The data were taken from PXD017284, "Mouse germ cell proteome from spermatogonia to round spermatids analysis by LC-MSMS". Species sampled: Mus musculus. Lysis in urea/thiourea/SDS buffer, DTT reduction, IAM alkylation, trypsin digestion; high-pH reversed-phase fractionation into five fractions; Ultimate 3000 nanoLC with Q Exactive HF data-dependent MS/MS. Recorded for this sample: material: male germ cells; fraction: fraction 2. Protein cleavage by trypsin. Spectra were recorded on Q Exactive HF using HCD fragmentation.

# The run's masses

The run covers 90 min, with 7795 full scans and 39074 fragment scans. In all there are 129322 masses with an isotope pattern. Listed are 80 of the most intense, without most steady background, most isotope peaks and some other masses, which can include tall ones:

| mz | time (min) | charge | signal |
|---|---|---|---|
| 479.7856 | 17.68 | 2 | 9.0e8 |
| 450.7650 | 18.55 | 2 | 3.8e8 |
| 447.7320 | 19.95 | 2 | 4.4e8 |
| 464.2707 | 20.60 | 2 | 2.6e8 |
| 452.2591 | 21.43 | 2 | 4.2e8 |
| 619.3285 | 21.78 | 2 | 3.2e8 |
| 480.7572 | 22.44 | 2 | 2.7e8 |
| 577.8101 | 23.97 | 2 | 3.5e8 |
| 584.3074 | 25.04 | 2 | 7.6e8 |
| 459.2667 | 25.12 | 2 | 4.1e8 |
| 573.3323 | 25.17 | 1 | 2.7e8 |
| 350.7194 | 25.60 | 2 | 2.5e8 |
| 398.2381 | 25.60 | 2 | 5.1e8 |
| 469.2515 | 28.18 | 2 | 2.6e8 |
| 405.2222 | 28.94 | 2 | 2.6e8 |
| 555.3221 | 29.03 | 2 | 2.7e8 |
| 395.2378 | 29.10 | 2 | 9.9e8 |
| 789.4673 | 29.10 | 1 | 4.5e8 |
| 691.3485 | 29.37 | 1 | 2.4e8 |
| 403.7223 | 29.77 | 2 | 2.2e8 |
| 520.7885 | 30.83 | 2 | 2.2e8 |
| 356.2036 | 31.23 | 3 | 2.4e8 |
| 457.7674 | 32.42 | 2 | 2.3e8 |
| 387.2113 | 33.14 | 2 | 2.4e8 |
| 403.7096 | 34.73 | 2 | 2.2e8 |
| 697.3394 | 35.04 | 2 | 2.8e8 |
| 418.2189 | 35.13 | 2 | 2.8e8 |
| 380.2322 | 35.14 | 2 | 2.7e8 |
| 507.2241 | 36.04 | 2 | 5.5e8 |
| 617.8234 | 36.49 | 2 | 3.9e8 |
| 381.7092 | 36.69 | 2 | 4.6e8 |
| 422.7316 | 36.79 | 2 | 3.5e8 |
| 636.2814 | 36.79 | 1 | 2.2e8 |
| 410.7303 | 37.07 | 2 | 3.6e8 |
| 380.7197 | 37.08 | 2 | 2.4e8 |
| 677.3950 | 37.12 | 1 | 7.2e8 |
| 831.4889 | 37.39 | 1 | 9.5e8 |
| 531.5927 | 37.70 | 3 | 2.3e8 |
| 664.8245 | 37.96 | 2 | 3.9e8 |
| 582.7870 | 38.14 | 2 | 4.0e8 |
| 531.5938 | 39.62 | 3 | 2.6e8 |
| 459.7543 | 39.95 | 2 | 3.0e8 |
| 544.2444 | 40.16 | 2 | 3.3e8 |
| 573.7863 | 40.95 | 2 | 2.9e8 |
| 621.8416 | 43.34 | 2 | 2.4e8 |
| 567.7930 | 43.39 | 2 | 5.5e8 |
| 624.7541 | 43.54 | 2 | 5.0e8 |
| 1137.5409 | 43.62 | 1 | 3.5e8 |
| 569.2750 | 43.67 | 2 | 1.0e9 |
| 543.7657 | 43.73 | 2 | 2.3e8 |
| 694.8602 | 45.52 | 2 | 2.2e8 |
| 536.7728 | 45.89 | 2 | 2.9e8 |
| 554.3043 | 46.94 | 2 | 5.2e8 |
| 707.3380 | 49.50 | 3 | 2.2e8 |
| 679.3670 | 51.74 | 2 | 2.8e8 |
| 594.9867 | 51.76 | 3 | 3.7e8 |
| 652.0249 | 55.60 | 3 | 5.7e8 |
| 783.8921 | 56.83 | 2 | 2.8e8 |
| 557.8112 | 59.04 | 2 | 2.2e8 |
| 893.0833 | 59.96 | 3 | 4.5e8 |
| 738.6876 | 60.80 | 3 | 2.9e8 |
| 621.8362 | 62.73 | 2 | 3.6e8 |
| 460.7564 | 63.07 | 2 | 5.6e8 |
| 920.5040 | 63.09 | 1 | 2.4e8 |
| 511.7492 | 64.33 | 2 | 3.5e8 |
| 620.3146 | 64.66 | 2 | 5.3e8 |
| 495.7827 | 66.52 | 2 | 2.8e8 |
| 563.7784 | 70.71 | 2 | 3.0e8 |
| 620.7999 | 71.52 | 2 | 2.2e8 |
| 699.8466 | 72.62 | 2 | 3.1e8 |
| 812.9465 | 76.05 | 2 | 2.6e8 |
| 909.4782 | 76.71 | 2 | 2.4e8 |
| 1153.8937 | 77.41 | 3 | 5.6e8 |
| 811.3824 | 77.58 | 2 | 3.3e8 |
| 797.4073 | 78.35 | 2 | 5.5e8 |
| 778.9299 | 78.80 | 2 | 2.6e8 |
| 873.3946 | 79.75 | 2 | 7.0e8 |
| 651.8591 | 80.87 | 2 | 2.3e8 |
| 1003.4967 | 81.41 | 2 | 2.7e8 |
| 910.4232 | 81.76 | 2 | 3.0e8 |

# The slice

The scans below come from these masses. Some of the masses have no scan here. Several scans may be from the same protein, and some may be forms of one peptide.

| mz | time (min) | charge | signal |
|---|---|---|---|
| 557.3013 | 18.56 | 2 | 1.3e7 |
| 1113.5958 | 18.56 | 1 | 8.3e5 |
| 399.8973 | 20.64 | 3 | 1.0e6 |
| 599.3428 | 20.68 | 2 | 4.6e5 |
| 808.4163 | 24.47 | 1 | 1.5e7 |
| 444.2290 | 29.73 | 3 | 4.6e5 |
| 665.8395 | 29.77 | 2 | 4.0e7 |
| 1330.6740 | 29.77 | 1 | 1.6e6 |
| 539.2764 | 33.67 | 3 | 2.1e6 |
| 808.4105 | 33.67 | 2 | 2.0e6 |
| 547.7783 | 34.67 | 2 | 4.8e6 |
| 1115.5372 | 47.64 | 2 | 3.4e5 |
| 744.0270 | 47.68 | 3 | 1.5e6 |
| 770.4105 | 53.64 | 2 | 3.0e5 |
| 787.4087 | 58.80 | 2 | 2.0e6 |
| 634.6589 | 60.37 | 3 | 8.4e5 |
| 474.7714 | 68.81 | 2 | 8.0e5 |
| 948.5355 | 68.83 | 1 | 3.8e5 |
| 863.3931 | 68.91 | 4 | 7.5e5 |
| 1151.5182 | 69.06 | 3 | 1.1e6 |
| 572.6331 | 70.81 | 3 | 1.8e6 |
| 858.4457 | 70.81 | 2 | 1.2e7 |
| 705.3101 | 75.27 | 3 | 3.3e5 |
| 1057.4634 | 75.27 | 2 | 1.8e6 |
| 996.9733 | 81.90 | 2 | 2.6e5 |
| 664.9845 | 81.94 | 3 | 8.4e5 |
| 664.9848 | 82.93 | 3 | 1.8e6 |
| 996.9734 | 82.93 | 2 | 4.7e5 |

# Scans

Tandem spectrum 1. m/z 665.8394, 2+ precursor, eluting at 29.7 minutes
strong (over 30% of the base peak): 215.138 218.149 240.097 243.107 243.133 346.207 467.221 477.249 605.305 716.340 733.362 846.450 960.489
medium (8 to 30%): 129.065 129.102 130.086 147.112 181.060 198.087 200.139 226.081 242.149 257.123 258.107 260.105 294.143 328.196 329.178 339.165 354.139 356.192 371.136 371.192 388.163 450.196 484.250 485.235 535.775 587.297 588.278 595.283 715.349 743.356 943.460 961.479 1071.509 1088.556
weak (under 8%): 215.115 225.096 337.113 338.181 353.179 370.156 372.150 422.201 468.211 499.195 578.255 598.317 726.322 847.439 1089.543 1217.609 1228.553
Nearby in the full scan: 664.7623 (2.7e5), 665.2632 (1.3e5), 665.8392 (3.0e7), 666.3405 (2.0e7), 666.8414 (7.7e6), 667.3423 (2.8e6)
Candidate: LEQNLQQMQAK, secure, 99%
Protein: Nucleoprotein TPR (Tpr, F6ZDS4)
Ion assignments:
129.102 y1-H2O
130.086 y1-NH3
147.112 y1
200.139 y2-H2O
215.115 int QN-CO
215.138 a2
218.149 y2
240.097 int EQ-H2O
242.149 int LQ
243.107 int QN
243.133 b2
257.123 int QQ
258.107 int EQ
260.105 int QM
328.196 y3-H2O
329.178 y3-NH3
346.207 y3
353.179 b3-H2O
354.139 int EQN-H2O
356.192 int QNL
371.192 b3
372.150 int EQN
388.163 int QQM
467.221 b4-H2O
468.211 b4-NH3
477.249 y4
484.250 int QNLQ
485.235 b4
588.278 y5-NH3
598.317 b5
605.305 y5
716.340 y6-NH3
733.362 y6
846.450 y7
943.460 y8-NH3
960.489 y8
1088.556 y9

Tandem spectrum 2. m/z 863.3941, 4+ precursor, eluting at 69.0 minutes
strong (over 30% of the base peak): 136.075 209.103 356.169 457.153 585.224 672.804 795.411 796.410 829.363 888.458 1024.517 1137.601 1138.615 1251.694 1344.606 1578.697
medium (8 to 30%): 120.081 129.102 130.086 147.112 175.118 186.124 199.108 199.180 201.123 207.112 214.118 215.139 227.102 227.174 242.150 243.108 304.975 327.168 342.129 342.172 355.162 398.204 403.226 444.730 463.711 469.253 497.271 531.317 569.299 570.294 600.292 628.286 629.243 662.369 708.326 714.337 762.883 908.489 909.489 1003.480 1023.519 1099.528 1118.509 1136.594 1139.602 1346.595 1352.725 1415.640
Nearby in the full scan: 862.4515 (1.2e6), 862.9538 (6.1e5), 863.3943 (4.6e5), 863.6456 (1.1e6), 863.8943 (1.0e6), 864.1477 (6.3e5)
Candidate: AHFIMNDPAGNSYLQNVYAPEDDPEMKVER, secure, 99%
Protein: Zinc finger protein ZPR1 (Zpr1, Q62384)
Ion assignments:
120.081 immonium F
136.075 immonium Y
175.118 y1
186.124 int NV-CO
199.108 int PE-CO
209.103 b2
214.118 int NV
227.102 int PE
242.150 int LQ
243.108 int QN
342.129 int PED
356.169 b3
403.226 y3
444.730 y7(2+)
457.153 int PEDD
463.711 b8(2+)
469.253 b4
531.317 y4
600.292 b5
628.286 b12(2+)
662.369 y5
672.804 y11(2+)
708.326 y12(2+)
714.337 b6
829.363 b7
888.458 y7
1003.480 y8
1118.509 y9
1344.606 y11
1415.640 y12
1578.697 y13

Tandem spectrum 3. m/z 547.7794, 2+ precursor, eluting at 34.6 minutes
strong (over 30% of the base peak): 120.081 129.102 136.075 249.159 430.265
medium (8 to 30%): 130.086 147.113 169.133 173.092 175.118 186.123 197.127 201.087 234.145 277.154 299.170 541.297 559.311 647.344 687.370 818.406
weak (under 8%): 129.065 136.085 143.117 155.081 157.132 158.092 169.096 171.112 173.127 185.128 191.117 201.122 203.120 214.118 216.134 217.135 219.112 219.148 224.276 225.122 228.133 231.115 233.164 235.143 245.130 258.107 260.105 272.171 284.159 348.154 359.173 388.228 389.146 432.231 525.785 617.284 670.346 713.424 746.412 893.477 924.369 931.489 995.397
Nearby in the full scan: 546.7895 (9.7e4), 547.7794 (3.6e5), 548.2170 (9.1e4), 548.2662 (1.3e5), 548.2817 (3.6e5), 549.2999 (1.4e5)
Candidate: YLMQEPVSK, secure, 99%
Protein: MAGE family member A10 (Magea10, A2AMW4)
Ion assignments:
129.102 y1-H2O
130.086 y1-NH3
136.075 immonium Y
147.113 y1
169.133 int PV-CO
197.127 int PV
216.134 y2-H2O
217.135 int LM-CO
234.145 y2
245.130 int LM
249.159 a2
258.107 int QE
260.105 int MQ
277.154 b2
284.159 int PVS
389.146 int MQE
430.265 y4
541.297 y5-H2O
559.311 y5
687.370 y6
818.406 y7
931.489 y8

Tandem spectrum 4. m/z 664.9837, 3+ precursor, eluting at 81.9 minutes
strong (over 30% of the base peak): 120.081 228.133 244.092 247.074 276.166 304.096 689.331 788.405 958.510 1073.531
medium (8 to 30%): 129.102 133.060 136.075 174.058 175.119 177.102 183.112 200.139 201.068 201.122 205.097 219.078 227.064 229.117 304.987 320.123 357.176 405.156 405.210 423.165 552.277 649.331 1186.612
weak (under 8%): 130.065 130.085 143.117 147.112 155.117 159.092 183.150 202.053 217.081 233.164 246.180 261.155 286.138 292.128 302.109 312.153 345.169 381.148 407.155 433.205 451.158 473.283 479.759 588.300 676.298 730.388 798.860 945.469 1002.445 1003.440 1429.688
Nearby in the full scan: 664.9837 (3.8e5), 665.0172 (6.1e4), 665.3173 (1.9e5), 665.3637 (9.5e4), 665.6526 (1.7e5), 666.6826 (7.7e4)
Candidate: MN[Deamidated]GFIDQIDGIVHFETR, probable, 95%
Protein: COP9 signalosome complex subunit 4 (Cops4, O88544)
Ion assignments:
120.081 immonium F
175.119 y1
177.102 int GF-CO
201.122 int ID-CO
205.097 int GF
219.078 a2
229.117 int ID
244.092 int DQ
247.074 b2
276.166 y2
286.138 int IDG
304.096 b3
320.123 int N[Deamidated]GF
345.169 y5(2+)
357.176 int IDQ
405.210 y3
433.205 int N[Deamidated]GFI
451.158 b4
479.759 y8(2+)
552.277 y4
649.331 y11-NH3(2+)
689.331 y5
788.405 y6
958.510 y8
1073.531 y9
1186.612 y10
1429.688 y12

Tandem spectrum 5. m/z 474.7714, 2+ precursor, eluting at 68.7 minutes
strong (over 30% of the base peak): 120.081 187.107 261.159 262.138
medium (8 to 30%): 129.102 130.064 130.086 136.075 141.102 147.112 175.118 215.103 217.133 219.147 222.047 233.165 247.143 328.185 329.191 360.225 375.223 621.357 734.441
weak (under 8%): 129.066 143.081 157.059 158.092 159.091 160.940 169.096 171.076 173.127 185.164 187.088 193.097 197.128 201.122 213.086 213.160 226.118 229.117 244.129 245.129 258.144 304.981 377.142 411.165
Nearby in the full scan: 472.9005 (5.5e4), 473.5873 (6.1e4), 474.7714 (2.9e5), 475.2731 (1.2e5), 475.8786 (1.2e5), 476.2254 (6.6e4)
Candidate: [Acetyl]-ATLIFVDK, probable, 95%
Protein: Securin (Pttg1, Q9CQJ7)
Ion assignments:
120.081 immonium F
129.102 y1-H2O
130.086 y1-NH3
147.112 y1
187.107 a2
215.103 b2
219.147 int FV-CO
233.165 int IF-CO
244.129 y2-H2O
247.143 int FV
261.159 int IF
262.138 y2
328.185 b3
360.225 int IFV
621.357 y5
734.441 y6

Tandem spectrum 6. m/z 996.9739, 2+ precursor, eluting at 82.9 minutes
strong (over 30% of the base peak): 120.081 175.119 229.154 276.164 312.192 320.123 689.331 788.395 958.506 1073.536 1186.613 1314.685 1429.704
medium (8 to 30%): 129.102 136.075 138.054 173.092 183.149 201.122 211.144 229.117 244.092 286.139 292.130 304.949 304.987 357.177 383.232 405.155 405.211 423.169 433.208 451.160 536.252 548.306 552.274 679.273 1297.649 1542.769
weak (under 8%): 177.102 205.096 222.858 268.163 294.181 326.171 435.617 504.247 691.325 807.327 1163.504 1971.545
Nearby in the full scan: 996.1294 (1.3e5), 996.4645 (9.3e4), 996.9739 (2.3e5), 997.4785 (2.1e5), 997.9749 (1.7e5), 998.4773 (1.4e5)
Same neutral mass as scan 4, in a different charge state. Shared peaks include that scan's y3, y4, y5, y6, y8, y9, y10 and y12.
Candidate: MN[Deamidated]GFIDQIDGIVHFETR, probable, 95%
Protein: COP9 signalosome complex subunit 4 (Cops4, O88544)
Ion assignments:
120.081 immonium F
175.119 y1
177.102 int GF-CO
201.122 int ID-CO
205.096 int GF
229.117 int ID
244.092 int DQ
276.164 y2
286.139 int IDG
320.123 int N[Deamidated]GF
357.177 int IDQ
405.211 y3
423.169 a4
433.208 int N[Deamidated]GFI
451.160 b4
552.274 y4
679.273 b6
689.331 y5
788.395 y6
807.327 b7
958.506 y8
1073.536 y9
1186.613 y10
1297.649 y11-NH3
1314.685 y11
1429.704 y12
1542.769 y13

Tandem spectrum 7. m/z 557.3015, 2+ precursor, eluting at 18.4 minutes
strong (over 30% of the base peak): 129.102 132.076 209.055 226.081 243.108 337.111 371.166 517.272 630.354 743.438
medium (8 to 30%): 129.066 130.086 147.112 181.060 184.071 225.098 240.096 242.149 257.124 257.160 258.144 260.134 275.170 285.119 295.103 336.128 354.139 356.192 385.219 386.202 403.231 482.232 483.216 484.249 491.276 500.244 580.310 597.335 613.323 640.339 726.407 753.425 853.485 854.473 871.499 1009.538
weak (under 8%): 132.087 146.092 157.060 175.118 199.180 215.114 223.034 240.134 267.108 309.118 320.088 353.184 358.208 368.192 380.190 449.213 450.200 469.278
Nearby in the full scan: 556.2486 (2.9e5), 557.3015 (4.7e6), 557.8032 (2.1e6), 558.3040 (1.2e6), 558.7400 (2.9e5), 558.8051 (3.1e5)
Candidate: NQQLINQQK, secure, 99%
Protein: Nucleoprotein TPR (Tpr, F6ZDS4)
Ion assignments:
129.102 y1-H2O
130.086 y1-NH3
147.112 y1
215.114 a2
225.098 b2-H2O
226.081 b2-NH3
242.149 int QL
243.108 b2
257.124 int QQ
257.160 y2-H2O
258.144 y2-NH3
275.170 y2
354.139 b3-NH3
356.192 int INQ
371.166 b3
385.219 y3-H2O
386.202 y3-NH3
403.231 y3
469.278 int QLIN
484.249 b4
500.244 y4-NH3
517.272 y4
580.310 b5-NH3
597.335 b5
613.323 y5-NH3
630.354 y5
726.407 y6-NH3
743.438 y6
854.473 y7-NH3
871.499 y7

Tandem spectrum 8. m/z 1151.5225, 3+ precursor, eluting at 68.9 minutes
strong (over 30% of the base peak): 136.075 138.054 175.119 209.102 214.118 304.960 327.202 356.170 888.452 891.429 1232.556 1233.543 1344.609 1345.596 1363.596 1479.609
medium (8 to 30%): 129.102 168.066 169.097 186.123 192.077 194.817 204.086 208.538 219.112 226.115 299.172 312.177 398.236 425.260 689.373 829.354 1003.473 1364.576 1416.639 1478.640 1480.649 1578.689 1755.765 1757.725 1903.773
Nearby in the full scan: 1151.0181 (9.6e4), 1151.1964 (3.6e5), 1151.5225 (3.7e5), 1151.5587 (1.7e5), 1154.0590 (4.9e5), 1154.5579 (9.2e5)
Candidate: AHFIMNDPAGNSYLQNVYAPEDDPEMKVER isolated at M+2, outside chance, 35%; else AHFIMNDPAGNSYLQN[Deamidated]VYAPEDDPEMKVER isolated at M+1, outside chance, 25%; else AHFIMNDPAGN[Deamidated]SYLQNVYAPEDDPEMKVER isolated at M+1, outside chance, 20%; else AHFIMNDPAGNSYLQ[Deamidated]NVYAPEDDPEMKVER isolated at M+1, outside chance, 5%
Protein: Zinc finger protein ZPR1 (Zpr1, Q62384)
Ion assignments, taking the likeliest candidate:
136.075 immonium Y
175.119 y1
209.102 b2
226.115 int PAG
356.170 b3
829.354 b7
888.452 y7
1003.473 y8
1344.609 y11
1578.689 y13
1755.765 b16-H2O

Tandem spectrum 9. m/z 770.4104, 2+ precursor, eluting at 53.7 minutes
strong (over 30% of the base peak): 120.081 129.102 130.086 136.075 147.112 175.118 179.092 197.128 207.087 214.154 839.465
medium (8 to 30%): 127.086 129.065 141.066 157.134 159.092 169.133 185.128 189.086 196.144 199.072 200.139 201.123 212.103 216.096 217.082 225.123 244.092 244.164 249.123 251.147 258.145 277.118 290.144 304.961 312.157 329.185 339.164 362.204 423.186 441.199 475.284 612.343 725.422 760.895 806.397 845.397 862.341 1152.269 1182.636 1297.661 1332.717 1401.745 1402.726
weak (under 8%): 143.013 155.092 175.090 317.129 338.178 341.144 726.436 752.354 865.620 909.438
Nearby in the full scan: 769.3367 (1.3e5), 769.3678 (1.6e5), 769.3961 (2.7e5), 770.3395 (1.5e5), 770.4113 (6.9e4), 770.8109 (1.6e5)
Candidate: QLDTEINLHLNTK isolated at M+1, secure, 99%
Protein: Nucleoprotein TPR (Tpr, F6ZDS4)
Ion assignments:
129.102 y1-H2O
130.086 y1-NH3
147.112 y1
214.154 a2
225.123 b2-NH3
329.185 a3
339.164 b3-H2O
362.204 y3
441.199 b4-NH3
475.284 y4
612.343 y5
725.422 y6
760.895 prec-H2O(2+)
839.465 y7
1182.636 y10
1297.661 y11

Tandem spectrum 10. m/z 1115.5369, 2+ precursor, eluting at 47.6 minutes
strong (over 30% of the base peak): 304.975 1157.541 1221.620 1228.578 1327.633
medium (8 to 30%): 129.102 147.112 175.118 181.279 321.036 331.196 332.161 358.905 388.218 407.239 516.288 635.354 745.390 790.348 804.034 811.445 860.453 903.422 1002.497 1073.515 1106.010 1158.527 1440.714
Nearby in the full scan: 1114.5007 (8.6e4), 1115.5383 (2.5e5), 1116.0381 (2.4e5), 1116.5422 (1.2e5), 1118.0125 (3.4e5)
Candidate: YSPAYAHLVAPGEEGATGAGPSK, probable, 90%
Protein: Isoform 2 of Peroxisomal targeting signal 1 receptor (Pex5, O09012-2) (or a close relative)
Ion assignments:
129.102 y1-H2O
147.112 y1
331.196 y3
332.161 int PAY
388.218 y4
745.390 y9
790.348 b7
903.422 b8
1002.497 b9
1157.541 y13
1228.578 y14
1327.633 y15
1440.714 y16

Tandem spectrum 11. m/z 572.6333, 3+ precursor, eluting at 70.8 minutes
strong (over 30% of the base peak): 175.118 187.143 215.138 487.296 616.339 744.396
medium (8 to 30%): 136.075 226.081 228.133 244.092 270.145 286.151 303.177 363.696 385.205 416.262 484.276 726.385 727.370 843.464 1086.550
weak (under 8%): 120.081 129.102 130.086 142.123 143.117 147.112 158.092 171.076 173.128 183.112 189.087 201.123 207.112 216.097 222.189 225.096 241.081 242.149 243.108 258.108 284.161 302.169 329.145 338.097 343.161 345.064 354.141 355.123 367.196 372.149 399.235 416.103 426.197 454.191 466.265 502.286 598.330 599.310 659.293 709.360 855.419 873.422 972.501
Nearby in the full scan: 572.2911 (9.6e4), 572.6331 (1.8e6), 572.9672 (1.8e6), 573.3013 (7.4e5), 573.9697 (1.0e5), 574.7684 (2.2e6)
Candidate: TLSTVQNEVQEALQR, secure, 99%
Protein: Nucleoprotein TPR (Tpr, F6ZDS4)
Ion assignments:
158.092 y1-NH3
171.076 int ST-H2O
173.128 int LS-CO
175.118 y1
183.112 int LS-H2O
187.143 a2
189.087 int ST
201.123 int LS
215.138 b2
216.097 int NE-CO
226.081 int NE-H2O
228.133 int VQ
242.149 int LQ
243.108 int QN
244.092 int NE
258.108 int QE
284.161 b3-H2O
286.151 y2-NH3
302.169 b3
303.177 y2
329.145 int QEA
343.161 int NEV
354.141 int QNE-H2O
363.696 y6-H2O(2+)
372.149 int QNE
385.205 b4-H2O
399.235 y3-NH3
416.262 y3
484.276 b5-H2O
487.296 y4
502.286 b5
598.330 y5-H2O
599.310 y5-NH3
616.339 y5
726.385 b7-H2O
744.396 b7
843.464 y7
855.419 b8-H2O
873.422 b8
972.501 b9
1086.550 y9

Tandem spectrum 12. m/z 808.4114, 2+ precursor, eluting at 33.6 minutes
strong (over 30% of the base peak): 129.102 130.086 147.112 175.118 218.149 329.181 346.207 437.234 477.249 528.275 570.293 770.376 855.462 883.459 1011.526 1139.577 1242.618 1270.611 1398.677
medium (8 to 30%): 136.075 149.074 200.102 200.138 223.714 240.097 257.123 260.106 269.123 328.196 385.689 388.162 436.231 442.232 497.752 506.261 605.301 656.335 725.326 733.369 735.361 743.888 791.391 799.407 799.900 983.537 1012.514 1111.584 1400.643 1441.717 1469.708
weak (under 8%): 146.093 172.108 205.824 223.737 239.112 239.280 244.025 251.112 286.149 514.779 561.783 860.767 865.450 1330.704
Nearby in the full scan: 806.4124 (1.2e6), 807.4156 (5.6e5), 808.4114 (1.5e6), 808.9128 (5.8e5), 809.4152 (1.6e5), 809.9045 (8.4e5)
Relative to scan 1, this peptide measures about 285.14 Da heavier. Recurring here: that scan's y1, y2, y3, y4, y5 and y6. Moved by the same mass: scan 1's b2 to 528.275 (b4 here), b3 to 656.335 (b5 here), b4 to 770.376 (b6 here), b5 to 883.459 (b7 here).
Candidate: ERLEQNLQQMQAK, secure, 99%
Protein: Nucleoprotein TPR (Tpr, F6ZDS4)
Ion assignments:
129.102 y1-H2O
130.086 y1-NH3
147.112 y1
172.108 int QA-CO
200.102 int QA
200.138 y2-H2O
218.149 y2
257.123 int QQ
260.106 int QM
269.123 b2-NH3
286.149 b2
328.196 y3-H2O
329.181 y3-NH3
346.207 y3
385.689 b6(2+)
388.162 int QQM
442.232 b7(2+)
477.249 y4
497.752 b8-NH3(2+)
506.261 b8(2+)
528.275 b4
561.783 b9-NH3(2+)
570.293 b9(2+)
605.301 y5
656.335 b5
733.369 y6
735.361 b12(2+)
743.888 y12(2+)
770.376 b6
799.407 prec-H2O(2+)
799.900 prec-NH3(2+)
855.462 a7
865.450 b7-H2O
883.459 b7
1011.526 b8
1111.584 a9
1139.577 b9
1242.618 a10
1270.611 b10
1398.677 b11
1441.717 a12
1469.708 b12

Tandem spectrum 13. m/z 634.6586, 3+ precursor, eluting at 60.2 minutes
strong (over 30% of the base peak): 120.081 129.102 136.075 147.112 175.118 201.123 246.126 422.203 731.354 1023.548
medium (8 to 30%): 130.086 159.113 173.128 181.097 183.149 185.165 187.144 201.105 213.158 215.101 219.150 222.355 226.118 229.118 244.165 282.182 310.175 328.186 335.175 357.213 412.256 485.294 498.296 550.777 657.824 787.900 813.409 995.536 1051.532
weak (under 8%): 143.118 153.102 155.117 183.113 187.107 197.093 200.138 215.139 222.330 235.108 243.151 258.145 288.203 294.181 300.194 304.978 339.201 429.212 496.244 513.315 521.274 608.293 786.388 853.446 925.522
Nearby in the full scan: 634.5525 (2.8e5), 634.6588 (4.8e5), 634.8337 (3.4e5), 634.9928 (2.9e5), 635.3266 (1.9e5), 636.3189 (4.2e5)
Candidate: [Acetyl]-ATLIFVDKDNEEPGRR, secure, 99%
Protein: Securin (Pttg1, Q9CQJ7)
Ion assignments:
120.081 immonium F
175.118 y1
187.107 a2
197.093 b2-H2O
215.101 b2
243.151 y4(2+)
300.194 a3
310.175 b3-H2O
328.186 b3
429.212 y7(2+)
485.294 y4
550.777 y9(2+)
608.293 y10(2+)
657.824 y11(2+)
731.354 y12(2+)
786.388 b14(2+)
787.900 y13(2+)

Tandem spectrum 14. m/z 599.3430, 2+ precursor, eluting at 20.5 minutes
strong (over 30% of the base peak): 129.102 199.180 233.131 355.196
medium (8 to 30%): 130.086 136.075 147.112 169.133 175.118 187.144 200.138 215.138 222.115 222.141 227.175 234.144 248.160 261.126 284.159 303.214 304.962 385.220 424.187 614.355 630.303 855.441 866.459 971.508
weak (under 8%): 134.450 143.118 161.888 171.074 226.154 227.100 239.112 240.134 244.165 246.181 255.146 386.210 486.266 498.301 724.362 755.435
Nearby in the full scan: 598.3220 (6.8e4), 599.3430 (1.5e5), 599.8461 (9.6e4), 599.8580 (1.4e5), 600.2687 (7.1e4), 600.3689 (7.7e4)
Candidate: LLSEKEIHTK, secure, 99%
Protein: Nucleoprotein TPR (Tpr, F6ZDS4)
Ion assignments:
129.102 y1-H2O
130.086 y1-NH3
147.112 y1
199.180 a2
227.175 b2
248.160 y2
385.220 y3
486.266 y8(2+)
498.301 y4
755.435 y6
866.459 y7-H2O
971.508 y8

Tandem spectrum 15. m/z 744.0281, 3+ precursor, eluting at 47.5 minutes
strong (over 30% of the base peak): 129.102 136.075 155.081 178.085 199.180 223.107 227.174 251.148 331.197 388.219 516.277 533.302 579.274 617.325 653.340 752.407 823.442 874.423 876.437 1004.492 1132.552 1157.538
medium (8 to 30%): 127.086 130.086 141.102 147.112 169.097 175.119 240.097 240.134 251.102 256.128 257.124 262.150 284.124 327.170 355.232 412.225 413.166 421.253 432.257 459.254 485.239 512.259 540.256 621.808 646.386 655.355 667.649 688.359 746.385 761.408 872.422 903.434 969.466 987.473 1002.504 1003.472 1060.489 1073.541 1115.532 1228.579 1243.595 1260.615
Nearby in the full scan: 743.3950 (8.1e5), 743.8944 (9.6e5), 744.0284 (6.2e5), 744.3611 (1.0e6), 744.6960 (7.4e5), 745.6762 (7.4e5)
The same neutral mass as scan 10, at another charge and at about the same time. Recurring here: scan 10's b8, b9, y1, y3, y4, y13 and y14.
Candidate: YSPAYAHLVAPGEEGATGAGPSK, secure, 99%
Protein: Isoform 2 of Peroxisomal targeting signal 1 receptor (Pex5, O09012-2) (or a close relative)
Ion assignments:
129.102 y1-H2O
130.086 y1-NH3
136.075 immonium Y
147.112 y1
223.107 a2
251.102 b2
256.128 int SPA
284.124 int PGE
331.197 y3
388.219 y4
413.166 int PGEE
421.253 int AHLV
459.254 y5
516.277 y6
540.256 int PAYAH
579.274 y13(2+)
617.325 y7
653.340 int PAYAHL
688.359 y8
874.423 y10
903.434 b8
1002.504 b9
1003.472 y11
1060.489 y12
1073.541 b10
1157.538 y13
1228.579 y14

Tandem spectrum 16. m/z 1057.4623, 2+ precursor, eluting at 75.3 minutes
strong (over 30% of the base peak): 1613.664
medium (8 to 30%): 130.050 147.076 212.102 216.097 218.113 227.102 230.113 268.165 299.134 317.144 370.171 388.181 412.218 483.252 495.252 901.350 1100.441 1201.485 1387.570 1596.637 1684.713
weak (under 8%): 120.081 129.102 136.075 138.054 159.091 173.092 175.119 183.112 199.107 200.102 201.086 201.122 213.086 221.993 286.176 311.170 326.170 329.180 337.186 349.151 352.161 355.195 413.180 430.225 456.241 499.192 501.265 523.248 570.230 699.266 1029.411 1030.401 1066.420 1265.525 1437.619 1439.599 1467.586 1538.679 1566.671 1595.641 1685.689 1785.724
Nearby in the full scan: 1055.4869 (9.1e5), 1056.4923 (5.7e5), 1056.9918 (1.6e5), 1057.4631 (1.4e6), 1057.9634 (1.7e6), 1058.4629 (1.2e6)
Candidate: ISQTAPEWTAQAMEAQMAQ plus a sodium ion in place of a proton (+21.982 Da), site not determined, probable, 90%
Protein: COP9 signalosome complex subunit 4 (Cops4, O88544)
Ion assignments:
130.050 y1-NH3
147.076 y1
159.091 immonium W
173.092 int TA
183.112 b2-H2O
199.107 int PE-CO
200.102 y2-H2O
201.086 y2-NH3
201.122 b2
212.102 int QT-H2O
216.097 int SQ
218.113 y2
227.102 int PE
230.113 int QT
299.134 int SQT-H2O
311.170 b3-H2O
317.144 int SQT
329.180 b3
349.151 y3
388.181 int SQTA
412.218 b4-H2O
413.180 int PEW
430.225 b4
483.252 b5-H2O
501.265 b5
699.266 y6
901.350 y8
1029.411 y9
1100.441 y10
1201.485 y11
1387.570 y12
1538.679 a14
1566.671 b14
1595.641 y14-H2O
1596.637 y14-NH3
1613.664 y14
1684.713 y15
1785.724 y16

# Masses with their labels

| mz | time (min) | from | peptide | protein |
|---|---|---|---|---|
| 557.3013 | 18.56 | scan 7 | NQQLINQQK | Tpr |
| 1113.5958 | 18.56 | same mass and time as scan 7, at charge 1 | NQQLINQQK | Tpr |
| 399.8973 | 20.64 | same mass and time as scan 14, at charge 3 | LLSEKEIHTK | Tpr |
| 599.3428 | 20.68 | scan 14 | LLSEKEIHTK | Tpr |
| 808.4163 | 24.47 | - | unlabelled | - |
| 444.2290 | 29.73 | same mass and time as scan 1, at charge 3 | LEQNLQQMQAK | Tpr |
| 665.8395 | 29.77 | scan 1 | LEQNLQQMQAK | Tpr |
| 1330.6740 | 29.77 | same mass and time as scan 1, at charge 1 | LEQNLQQMQAK | Tpr |
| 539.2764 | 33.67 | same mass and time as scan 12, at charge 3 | ERLEQNLQQMQAK | Tpr |
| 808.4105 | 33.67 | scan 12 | ERLEQNLQQMQAK | Tpr |
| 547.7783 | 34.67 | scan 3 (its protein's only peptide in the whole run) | YLMQEPVSK | Magea10 (rests on one peptide) |
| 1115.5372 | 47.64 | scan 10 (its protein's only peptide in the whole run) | YSPAYAHLVAPGEEGATGAGPSK | Pex5 (or a close relative) (rests on one peptide) |
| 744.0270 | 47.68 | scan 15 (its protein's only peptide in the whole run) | YSPAYAHLVAPGEEGATGAGPSK | Pex5 (or a close relative) (rests on one peptide) |
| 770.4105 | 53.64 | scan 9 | QLDTEINLHLNTK isolated at M+1 | Tpr |
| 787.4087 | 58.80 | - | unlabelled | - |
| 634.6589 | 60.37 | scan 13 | [Acetyl]-ATLIFVDKDNEEPGRR | Pttg1 |
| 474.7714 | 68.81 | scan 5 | [Acetyl]-ATLIFVDK | Pttg1 |
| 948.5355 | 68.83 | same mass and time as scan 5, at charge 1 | [Acetyl]-ATLIFVDK | Pttg1 |
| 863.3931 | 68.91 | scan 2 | AHFIMNDPAGNSYLQNVYAPEDDPEMKVER | Zpr1 |
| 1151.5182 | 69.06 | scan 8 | AHFIMNDPAGNSYLQNVYAPEDDPEMKVER isolated at M+2 (uncertain) | Zpr1 |
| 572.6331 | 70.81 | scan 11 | TLSTVQNEVQEALQR | Tpr |
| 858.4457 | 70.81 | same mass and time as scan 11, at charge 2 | TLSTVQNEVQEALQR | Tpr |
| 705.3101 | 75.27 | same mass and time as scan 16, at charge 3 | ISQTAPEWTAQAMEAQMAQ, carrying a sodium ion in place of a proton (+21.982 Da) at an undetermined site | Cops4 |
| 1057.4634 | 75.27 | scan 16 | ISQTAPEWTAQAMEAQMAQ and a sodium ion in place of a proton (+21.982 Da), position not fixed by the fragments | Cops4 |
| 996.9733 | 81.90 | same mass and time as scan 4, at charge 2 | MN[Deamidated]GFIDQIDGIVHFETR | Cops4 |
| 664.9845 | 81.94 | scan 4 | MN[Deamidated]GFIDQIDGIVHFETR | Cops4 |
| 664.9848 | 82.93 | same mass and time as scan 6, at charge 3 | MN[Deamidated]GFIDQIDGIVHFETR | Cops4 |
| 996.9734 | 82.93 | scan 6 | MN[Deamidated]GFIDQIDGIVHFETR | Cops4 |

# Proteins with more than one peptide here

- Scans 1, 7, 9, 11, 12 and 14: 6 peptides of Nucleoprotein TPR (Tpr, F6ZDS4). These scans cover residues 953-965, 1113-1127, 1358-1370, 1413-1421 and 1431-1440 of its 2431 residues.
- Scans 4, 6 and 16: 2 peptides of COP9 signalosome complex subunit 4 (Cops4, O88544). These scans cover residues 348-364 and 388-406 of its 406 residues.
- Scans 5 and 13: 2 peptides of Securin (Pttg1, Q9CQJ7). These scans cover residues 2-17 of its 199 residues.